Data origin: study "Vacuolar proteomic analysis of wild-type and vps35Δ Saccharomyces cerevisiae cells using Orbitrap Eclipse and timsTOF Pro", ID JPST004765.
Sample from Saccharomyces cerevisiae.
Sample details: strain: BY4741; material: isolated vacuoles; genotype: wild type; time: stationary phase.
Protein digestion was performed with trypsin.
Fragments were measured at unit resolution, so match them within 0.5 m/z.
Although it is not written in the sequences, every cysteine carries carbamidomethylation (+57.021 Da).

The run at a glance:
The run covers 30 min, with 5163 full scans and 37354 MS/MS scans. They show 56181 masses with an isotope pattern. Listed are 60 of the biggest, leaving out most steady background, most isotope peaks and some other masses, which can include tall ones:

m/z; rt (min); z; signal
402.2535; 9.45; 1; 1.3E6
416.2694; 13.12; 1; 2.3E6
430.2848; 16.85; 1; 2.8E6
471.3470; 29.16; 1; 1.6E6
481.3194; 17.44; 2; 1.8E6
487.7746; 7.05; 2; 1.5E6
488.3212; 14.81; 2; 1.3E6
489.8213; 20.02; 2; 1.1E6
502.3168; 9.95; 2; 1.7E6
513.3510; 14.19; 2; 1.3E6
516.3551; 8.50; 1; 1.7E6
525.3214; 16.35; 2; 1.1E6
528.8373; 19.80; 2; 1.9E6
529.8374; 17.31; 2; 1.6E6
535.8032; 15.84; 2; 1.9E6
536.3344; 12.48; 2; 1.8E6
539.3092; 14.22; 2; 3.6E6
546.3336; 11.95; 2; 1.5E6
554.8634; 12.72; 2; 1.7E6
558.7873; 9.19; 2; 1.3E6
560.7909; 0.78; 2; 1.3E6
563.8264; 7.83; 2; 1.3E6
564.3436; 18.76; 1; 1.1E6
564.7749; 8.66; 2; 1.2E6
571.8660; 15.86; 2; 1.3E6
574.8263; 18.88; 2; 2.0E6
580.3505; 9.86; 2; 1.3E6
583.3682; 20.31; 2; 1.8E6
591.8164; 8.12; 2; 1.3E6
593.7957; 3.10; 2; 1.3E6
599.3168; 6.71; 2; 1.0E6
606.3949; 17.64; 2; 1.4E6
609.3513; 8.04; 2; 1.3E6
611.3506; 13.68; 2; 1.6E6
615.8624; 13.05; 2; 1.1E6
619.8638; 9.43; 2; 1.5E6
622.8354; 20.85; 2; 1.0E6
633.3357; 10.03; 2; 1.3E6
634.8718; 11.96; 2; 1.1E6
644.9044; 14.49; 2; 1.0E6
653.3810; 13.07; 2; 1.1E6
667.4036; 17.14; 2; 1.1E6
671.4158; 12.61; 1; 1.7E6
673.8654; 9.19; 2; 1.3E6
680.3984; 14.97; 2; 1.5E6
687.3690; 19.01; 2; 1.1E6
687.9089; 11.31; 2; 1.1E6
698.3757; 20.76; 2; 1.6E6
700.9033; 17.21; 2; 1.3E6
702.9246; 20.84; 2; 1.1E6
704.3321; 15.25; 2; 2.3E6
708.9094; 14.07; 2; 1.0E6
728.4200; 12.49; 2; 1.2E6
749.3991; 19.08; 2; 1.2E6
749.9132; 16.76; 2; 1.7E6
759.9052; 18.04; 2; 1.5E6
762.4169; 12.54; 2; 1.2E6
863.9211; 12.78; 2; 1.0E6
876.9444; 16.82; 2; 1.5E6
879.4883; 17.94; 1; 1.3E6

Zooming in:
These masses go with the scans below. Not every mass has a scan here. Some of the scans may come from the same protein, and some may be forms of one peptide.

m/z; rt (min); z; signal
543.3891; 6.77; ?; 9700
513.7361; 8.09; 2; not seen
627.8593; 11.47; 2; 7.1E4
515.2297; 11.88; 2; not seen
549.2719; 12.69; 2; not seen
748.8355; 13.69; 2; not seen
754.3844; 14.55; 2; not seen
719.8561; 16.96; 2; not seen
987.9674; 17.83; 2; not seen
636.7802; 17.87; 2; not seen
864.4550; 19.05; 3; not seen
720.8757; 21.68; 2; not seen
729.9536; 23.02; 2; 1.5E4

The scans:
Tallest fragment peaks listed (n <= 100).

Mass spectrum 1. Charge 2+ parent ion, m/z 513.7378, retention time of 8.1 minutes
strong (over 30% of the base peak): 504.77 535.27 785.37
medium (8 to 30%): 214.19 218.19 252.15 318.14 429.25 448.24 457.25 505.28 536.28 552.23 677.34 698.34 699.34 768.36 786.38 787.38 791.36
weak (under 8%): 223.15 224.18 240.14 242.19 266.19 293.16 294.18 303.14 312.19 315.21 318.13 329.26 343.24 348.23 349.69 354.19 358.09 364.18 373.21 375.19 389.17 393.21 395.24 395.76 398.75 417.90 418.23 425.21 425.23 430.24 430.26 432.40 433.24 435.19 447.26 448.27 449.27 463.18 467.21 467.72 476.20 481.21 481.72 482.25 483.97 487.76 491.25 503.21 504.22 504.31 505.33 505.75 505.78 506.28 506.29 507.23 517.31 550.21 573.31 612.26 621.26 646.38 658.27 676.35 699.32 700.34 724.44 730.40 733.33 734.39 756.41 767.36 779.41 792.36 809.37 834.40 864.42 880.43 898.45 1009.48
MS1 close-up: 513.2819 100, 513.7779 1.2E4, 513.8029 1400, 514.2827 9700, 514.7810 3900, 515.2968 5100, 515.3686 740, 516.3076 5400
Candidate: QLSYSDDAK
Conf.: 99%
From: Endoplasmic reticulum membrane protein complex subunit 10 (EMC10, Q12025)
Assigned peaks: y7 785.37, y5 535.27, parent-H2O++ 504.77, y7 isotope 786.38, b7-H2O 791.36, y5 isotope 536.28, y6 698.34, y2 218.19, y4 448.24, a2 214.19, b6-NH3 677.34, y7-NH3 768.36, y8 898.45, b2 242.19, y3-H2O 315.21, b3 329.26, b6-H2O 676.35, y7-H2O 767.36, y6 isotope 699.32, b7 809.37, b3-NH3 312.19

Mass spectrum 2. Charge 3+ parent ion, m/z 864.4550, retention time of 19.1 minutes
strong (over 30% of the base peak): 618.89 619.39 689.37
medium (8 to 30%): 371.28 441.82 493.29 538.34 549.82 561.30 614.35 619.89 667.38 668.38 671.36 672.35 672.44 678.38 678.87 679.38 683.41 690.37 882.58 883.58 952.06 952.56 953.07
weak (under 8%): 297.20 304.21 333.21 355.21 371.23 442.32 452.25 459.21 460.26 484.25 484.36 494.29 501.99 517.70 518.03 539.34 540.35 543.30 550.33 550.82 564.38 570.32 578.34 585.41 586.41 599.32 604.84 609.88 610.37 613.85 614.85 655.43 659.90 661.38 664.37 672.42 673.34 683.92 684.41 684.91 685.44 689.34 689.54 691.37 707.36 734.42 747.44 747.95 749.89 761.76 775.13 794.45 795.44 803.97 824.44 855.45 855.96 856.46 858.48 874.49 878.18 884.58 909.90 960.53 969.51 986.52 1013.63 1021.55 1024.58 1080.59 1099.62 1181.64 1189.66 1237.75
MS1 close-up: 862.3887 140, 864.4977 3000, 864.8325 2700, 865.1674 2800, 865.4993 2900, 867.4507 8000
Candidate: M[Oxidation]ALQTQPAQLQEPQEPLSTLRPV
Conf.: 99%
From: Lipid droplet organization protein LDO45 (LDO45, P40218) (or a close relative)
Assigned peaks: y11++ 618.89, b6 689.37, y17++ 952.06, y8++ 441.82, b6-H2O 671.36, y8 882.58, y6 672.44, b12++ 678.38, y12++ 683.41, b10++ 549.82, b5 561.30, y3 371.28, b9++ 493.29, y14++ 803.97, b4 460.26, y6 isotope 673.34, y13++ 747.44, y6-NH3 655.43, a3 304.21, y5 585.41, b5-H2O 543.30, y4 484.36, b10-H2O 1080.59

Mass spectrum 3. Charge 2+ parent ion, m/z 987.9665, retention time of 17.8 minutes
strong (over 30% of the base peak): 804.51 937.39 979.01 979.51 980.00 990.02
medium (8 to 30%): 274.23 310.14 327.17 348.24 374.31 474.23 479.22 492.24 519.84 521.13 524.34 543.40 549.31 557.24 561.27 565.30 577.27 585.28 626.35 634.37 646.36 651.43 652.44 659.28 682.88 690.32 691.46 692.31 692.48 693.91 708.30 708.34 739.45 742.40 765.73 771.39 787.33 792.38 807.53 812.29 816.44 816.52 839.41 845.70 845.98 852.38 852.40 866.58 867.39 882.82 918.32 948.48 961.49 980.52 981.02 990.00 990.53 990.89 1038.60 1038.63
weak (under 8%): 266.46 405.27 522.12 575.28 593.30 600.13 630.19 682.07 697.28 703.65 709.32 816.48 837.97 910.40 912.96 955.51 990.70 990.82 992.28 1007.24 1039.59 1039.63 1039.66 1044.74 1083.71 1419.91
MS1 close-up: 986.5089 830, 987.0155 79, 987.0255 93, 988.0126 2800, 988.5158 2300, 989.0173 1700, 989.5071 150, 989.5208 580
Candidate: ENTFTDNDPHNFLGVVR
Conf.: 99%
From: Vacuolar cation-transporting ATPase YPK9 (YPK9, Q12697)
Assigned peaks: b8 937.39, y7 804.51, parent-H2O++ 979.01, y2 274.23, y13++ 742.40, b6 708.30, b4-H2O 474.23, y11++ or b11-H2O++ 634.37, b4 492.24, y5 543.40, y15++ 866.58, y9 1038.60, b3-H2O 327.17, y9++ 519.84, b6-H2O or y6 690.32, a5 565.30, b5-H2O 575.28, b5 593.30

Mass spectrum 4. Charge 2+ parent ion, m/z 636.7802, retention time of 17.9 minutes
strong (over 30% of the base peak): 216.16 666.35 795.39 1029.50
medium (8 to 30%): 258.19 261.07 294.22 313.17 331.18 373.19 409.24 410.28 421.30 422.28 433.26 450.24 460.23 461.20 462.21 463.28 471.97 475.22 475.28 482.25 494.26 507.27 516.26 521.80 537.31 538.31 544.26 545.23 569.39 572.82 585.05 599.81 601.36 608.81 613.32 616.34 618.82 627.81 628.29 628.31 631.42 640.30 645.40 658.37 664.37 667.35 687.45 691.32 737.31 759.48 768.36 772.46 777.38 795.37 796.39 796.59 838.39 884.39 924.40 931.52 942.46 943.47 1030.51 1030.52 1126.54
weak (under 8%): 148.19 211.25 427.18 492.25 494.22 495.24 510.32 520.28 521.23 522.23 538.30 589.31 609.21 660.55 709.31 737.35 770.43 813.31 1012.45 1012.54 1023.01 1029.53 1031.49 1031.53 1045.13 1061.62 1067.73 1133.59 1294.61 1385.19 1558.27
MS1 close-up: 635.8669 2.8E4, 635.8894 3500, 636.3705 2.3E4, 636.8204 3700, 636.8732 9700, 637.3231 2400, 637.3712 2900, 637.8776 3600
Candidate: GWSFEEDFQK
Conf.: 99%
From: Vacuolar cation-transporting ATPase YPK9 (YPK9, Q12697)
Assigned peaks: y8 1029.50, y6 795.39, y5 666.35, a2 216.16, y7 942.46, y5 isotope 667.35, y7-H2O 924.40, y7 isotope 943.47, y4 537.31, parent-H2O++ 627.81, b3-H2O 313.17, y6 isotope 796.39, b9 1126.54, y3 422.28, y2-NH3 258.19, b3 331.18, y7++ 471.97, a4 450.24, y6-H2O 777.38, b4-H2O 460.23, y4-NH3 520.28, y8-NH3 1012.54, b5-H2O 589.31

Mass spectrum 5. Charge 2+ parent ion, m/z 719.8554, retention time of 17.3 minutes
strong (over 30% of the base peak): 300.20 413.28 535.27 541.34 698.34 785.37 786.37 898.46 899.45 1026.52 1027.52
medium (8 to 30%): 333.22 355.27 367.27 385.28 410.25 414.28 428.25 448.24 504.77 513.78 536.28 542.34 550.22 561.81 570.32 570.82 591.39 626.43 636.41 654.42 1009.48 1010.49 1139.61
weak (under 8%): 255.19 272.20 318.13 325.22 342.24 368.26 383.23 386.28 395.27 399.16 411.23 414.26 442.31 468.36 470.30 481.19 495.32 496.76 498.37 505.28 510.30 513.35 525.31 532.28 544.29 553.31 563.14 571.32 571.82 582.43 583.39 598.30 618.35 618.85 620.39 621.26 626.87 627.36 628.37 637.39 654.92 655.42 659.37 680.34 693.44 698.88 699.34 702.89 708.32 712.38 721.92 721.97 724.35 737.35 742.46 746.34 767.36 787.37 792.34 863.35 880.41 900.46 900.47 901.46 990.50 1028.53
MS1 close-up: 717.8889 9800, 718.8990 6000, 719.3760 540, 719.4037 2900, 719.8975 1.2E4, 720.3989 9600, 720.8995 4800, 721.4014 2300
Against scan 1, the neutral mass is about 412.24 Da heavier. Recurring here: that scan's y4, y5, y6, y7 and y8. Shifted by that mass: that scan's b2 to 654.42 (b6 here).
Candidate: ADILQLSYSDDAK
Conf.: 99%
From: Endoplasmic reticulum membrane protein complex subunit 10 (EMC10, Q12025)
Assigned peaks: y7 785.37, y8 898.46, b3 300.20, b5 541.34, y7 isotope 786.37, y6 698.34, b4 413.28, y5 535.27, y9 1026.52, y8 isotope 899.45, y3 333.22, b5 isotope 542.34, a6 626.43, b6 654.42, y9++ 513.78, y4 448.24, y10 1139.61, y9-H2O++ 504.77, y9-NH3 1009.48, a4 385.28, y5 isotope 536.28, y10++ 570.32, b6-H2O 636.41, a3 272.20, b7-NH3 724.35, a5 513.35, b4-H2O 395.27, y6-H2O 680.34, b4 isotope 414.26, y8-H2O 880.41, y7-H2O 767.36

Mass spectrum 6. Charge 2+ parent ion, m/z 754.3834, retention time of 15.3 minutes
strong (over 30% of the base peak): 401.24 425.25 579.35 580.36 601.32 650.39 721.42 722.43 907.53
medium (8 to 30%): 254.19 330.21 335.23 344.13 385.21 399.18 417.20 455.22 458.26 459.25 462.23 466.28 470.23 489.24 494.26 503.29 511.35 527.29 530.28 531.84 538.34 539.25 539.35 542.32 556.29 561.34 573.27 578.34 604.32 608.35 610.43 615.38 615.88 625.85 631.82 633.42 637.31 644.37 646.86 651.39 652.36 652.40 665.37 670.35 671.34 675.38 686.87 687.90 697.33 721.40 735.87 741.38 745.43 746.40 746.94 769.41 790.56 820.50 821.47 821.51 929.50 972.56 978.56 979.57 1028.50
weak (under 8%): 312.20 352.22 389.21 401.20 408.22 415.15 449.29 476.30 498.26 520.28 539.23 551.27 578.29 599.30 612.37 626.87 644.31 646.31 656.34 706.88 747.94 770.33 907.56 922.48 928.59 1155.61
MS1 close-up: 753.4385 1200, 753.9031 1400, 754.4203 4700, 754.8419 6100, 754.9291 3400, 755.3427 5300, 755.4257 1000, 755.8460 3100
Candidate: LSEAEASVAAPFTSK
Conf.: 99%
From: Vacuolar cation-transporting ATPase YPK9 (YPK9, Q12697)
Assigned peaks: y5 579.35, y7 721.42, y9 907.53, b6 601.32, b4 401.24, y5 isotope 580.36, y6 650.39, y10 978.56, b8-H2O 769.41, b5 530.28, y6 isotope 651.39, y8 820.50, parent-H2O++ 745.43, b10 929.50, a6 573.27, b7-H2O 670.35, b3 330.21, y5-H2O 561.34, y3 335.23, y8 isotope 821.47, b3-H2O 312.20, b8-H2O isotope 770.33, y7-H2O++ 352.22, b12-H2O 1155.61

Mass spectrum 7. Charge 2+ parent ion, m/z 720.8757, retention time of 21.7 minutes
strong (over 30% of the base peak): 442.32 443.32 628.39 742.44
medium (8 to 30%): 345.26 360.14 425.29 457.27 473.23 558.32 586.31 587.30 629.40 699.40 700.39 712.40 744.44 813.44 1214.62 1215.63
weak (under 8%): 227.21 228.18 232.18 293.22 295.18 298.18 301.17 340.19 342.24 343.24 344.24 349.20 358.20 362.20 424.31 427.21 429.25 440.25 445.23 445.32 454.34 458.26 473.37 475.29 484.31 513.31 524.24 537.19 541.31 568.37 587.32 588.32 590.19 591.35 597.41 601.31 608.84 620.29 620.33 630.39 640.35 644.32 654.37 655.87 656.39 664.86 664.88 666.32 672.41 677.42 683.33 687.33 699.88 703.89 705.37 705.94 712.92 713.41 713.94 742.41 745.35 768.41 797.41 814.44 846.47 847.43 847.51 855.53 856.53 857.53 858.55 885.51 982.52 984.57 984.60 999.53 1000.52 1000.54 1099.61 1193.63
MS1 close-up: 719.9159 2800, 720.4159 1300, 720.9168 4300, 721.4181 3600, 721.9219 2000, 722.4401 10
Candidate: LIDDELNWPLGR
Conf.: 99%
From: Transmembrane E3 ubiquitin-protein ligase 1 (TUL1, P36096)
Assigned peaks: y4 442.32, y6 742.44, y5 628.39, y4 isotope 443.32, b4 457.27, b5 586.31, y10 1214.62, y5 isotope 629.40, a5 558.32, y4-NH3 425.29, b6 699.40, y3 345.26, b5 isotope 587.30, b7 813.44, y2 232.18, y7 855.53, b4 isotope 458.26, b8 999.53, b7 isotope 814.44, y7 isotope 856.53, b8-NH3 982.52, b3 342.24, y9 1099.61, b2 227.21, y8 984.57, b8 isotope 1000.52, b5-H2O 568.37, y4-H2O 424.31, a4 429.25

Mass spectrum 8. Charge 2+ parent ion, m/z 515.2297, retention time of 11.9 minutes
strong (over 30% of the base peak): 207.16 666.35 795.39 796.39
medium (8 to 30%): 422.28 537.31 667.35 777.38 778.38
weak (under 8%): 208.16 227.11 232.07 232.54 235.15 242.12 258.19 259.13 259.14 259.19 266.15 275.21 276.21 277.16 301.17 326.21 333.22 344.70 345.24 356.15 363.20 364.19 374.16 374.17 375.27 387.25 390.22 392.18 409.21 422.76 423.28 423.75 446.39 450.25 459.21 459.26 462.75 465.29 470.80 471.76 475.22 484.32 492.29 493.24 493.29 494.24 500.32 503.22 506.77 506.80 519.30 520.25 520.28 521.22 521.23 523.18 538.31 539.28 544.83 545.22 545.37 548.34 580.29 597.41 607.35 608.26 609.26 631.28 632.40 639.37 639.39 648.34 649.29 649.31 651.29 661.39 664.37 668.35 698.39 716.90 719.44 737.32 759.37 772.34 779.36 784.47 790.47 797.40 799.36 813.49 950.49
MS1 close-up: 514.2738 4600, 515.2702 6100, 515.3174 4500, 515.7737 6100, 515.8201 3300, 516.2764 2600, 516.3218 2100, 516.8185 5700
Compared with scan 4, the neutral mass is about 243.10 Da lighter. Shared peaks include that scan's y3, y4, y5 and y6.
Candidate: SFEEDFQK
Conf.: 99%
From: Vacuolar cation-transporting ATPase YPK9 (YPK9, Q12697)
Assigned peaks: y6 795.39, y6 isotope 796.39, y5 666.35, a2 207.16, y4 537.31, y5 isotope 667.35, y6-H2O 777.38, y3 422.28, b2 235.15, b4-H2O 475.22, y2 275.21, y5-H2O 648.34, b4 493.24, y2-NH3 258.19, y4-NH3 520.25, y4 isotope 538.31, b3 364.19, b5 608.26, b6-H2O 737.32, y4-H2O 519.30

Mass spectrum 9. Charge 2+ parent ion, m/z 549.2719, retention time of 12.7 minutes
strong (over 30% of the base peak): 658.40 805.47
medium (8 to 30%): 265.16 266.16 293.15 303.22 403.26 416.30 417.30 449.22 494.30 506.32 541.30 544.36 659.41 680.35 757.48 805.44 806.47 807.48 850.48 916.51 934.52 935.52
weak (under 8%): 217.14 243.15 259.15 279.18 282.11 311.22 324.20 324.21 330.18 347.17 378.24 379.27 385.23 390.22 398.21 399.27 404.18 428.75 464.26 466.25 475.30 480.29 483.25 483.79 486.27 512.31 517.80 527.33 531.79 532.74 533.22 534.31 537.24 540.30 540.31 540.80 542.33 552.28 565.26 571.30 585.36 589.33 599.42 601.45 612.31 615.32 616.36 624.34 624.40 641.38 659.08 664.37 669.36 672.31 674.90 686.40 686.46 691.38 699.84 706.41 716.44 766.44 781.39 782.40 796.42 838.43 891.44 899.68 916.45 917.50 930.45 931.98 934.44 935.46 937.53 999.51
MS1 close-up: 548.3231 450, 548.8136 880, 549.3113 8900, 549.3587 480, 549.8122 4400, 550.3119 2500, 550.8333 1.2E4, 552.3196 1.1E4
Candidate: YEFNQLQR
Conf.: 99%
From: Transmembrane E3 ubiquitin-protein ligase 1 (TUL1, P36096)
Assigned peaks: y6 805.47, y5 658.40, y6 isotope 806.47, y4 544.36, a2 265.16, y2 303.22, y7 934.52, y3 416.30, y7-H2O 916.51, y6++ 403.26, b2 293.15, y3-NH3 399.27, b5-H2O 664.37, y5-NH3 641.38, y7 isotope 935.46, y4-NH3 527.33, b4-NH3 537.24

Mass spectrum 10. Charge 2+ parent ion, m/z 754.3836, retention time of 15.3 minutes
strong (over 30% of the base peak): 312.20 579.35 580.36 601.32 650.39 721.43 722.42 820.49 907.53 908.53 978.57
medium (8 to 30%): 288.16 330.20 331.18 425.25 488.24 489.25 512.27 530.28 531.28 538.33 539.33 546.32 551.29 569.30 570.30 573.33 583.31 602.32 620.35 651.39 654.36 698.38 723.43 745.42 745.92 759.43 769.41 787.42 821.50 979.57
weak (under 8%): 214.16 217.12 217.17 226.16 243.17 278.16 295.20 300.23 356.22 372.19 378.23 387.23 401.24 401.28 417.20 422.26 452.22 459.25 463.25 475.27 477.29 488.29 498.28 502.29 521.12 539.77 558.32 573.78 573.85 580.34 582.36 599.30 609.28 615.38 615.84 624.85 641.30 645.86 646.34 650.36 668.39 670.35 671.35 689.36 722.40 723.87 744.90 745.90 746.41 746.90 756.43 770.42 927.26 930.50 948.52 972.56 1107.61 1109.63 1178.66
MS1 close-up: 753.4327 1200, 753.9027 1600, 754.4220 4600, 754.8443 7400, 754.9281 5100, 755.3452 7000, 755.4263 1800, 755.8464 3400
Same precursor as scan 6 and at about the same time. The peaks in common include that scan's b5, b6, y5, y6, y7, y8, y9 and y10.
Candidate: LSEAEASVAAPFTSK
Conf.: 99%
From: Vacuolar cation-transporting ATPase YPK9 (YPK9, Q12697)
Assigned peaks: y7 721.43, y5 579.35, y6 650.39, y8 820.49, b3-H2O 312.20, y10 978.57, y9 907.53, b6 601.32, b5 530.28, y6 isotope 651.39, b3 330.20, b8-H2O 769.41, parent-H2O++ 745.42, y8 isotope 821.50, y10 isotope 979.57, b6 isotope 602.32, b5-H2O 512.27, a6 573.33, b6-H2O 583.31, a8 759.43, y13++ 654.36, b8 787.42, y2-NH3 217.12, b4 401.28, y12 1178.66, a5 502.29, y11 1107.61, y5 isotope 580.34, b8-H2O isotope 770.42, y7 isotope 722.40, b7-H2O 670.35

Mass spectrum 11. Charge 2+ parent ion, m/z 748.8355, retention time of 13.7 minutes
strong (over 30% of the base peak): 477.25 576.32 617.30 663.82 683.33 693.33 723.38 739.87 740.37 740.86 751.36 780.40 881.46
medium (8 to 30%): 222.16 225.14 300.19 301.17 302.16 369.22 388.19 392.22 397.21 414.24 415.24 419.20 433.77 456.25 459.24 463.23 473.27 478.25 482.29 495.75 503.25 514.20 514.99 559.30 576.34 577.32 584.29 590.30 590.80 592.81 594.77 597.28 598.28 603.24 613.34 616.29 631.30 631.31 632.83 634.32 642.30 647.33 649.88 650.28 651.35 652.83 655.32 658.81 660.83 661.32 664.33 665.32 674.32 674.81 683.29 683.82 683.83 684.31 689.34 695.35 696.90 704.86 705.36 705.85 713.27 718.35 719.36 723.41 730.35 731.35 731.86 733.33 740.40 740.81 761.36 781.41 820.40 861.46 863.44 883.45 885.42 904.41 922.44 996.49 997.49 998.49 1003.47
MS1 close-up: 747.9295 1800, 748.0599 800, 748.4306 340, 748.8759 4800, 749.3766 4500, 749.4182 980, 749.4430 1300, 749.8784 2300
Candidate: LGENSDTGFVYHSA
Conf.: 99%
From: Vacuolar cation-transporting ATPase YPK9 (YPK9, Q12697)
Assigned peaks: y7 780.40, y5 576.32, parent-H2O++ 739.87, y6 723.38, y12++ 663.82, y4 477.25, y8 881.46, a5 473.27, y7 isotope 781.41, b4 414.24, b3 300.19, b4-NH3 397.21, y4 isotope 478.25, b6 616.29, y4-H2O 459.24, b10-NH3 1003.47, y9 996.49, y8-H2O 863.44, b9-NH3 904.41, y6-H2O 705.36

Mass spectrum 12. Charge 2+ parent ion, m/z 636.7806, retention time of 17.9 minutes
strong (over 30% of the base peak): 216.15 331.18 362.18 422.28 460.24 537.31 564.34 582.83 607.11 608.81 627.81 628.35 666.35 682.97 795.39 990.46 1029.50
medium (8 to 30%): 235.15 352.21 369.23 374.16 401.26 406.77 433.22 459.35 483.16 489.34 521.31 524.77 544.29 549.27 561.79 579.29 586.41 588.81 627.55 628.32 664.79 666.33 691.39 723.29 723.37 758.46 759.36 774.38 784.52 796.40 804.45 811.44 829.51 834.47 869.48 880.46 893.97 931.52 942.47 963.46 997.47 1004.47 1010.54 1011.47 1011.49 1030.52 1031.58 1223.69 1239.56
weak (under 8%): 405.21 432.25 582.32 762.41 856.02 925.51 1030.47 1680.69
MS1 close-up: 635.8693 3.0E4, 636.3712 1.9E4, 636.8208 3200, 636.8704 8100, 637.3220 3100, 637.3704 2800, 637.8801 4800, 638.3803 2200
The same precursor as scan 4 and at about the same time. Shared peaks include scan 4's b3, y3, y4, y5, y6, y7 and y8.
Candidate: GWSFEEDFQK
Conf.: 99%
From: Vacuolar cation-transporting ATPase YPK9 (YPK9, Q12697)
Assigned peaks: y6 795.39, a2 216.15, y4 537.31, y8 1029.50, b3 331.18, y5 666.35, b4-H2O 460.24, parent-H2O++ 627.81, y3 422.28, a5 579.29, y8-H2O 1011.49, y6 isotope 796.40, y7 942.47, y7-NH3 925.51, y3-NH3 405.21, y8 isotope 1030.47

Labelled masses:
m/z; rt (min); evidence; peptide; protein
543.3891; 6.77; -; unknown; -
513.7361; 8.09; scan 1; QLSYSDDAK; EMC10
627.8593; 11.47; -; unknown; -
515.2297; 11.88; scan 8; SFEEDFQK; YPK9
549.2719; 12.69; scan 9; YEFNQLQR; TUL1
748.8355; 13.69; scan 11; LGENSDTGFVYHSA; YPK9
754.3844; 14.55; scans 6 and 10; LSEAEASVAAPFTSK; YPK9
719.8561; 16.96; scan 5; ADILQLSYSDDAK; EMC10
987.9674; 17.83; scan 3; ENTFTDNDPHNFLGVVR; YPK9
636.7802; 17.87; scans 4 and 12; GWSFEEDFQK; YPK9
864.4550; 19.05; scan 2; M[Oxidation]ALQTQPAQLQEPQEPLSTLRPV; LDO45 (or a close relative)
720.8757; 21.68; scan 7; LIDDELNWPLGR; TUL1
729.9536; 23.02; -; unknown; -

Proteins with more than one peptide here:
- Scans 1 and 5: 2 peptides of Endoplasmic reticulum membrane protein complex subunit 10 (EMC10, Q12025). These scans cover residues 18-30 of its 205 residues.
- Scans 3, 4, 6, 8, 10, 11 and 12: 5 peptides of Vacuolar cation-transporting ATPase YPK9 (YPK9, Q12697). These scans cover residues 199-212, 870-879, 914-930 and 1204-1218 of its 1472 residues.
- Scans 7 and 9: 2 peptides of Transmembrane E3 ubiquitin-protein ligase 1 (TUL1, P36096). These scans cover residues 31-38 and 342-353 of its 758 residues.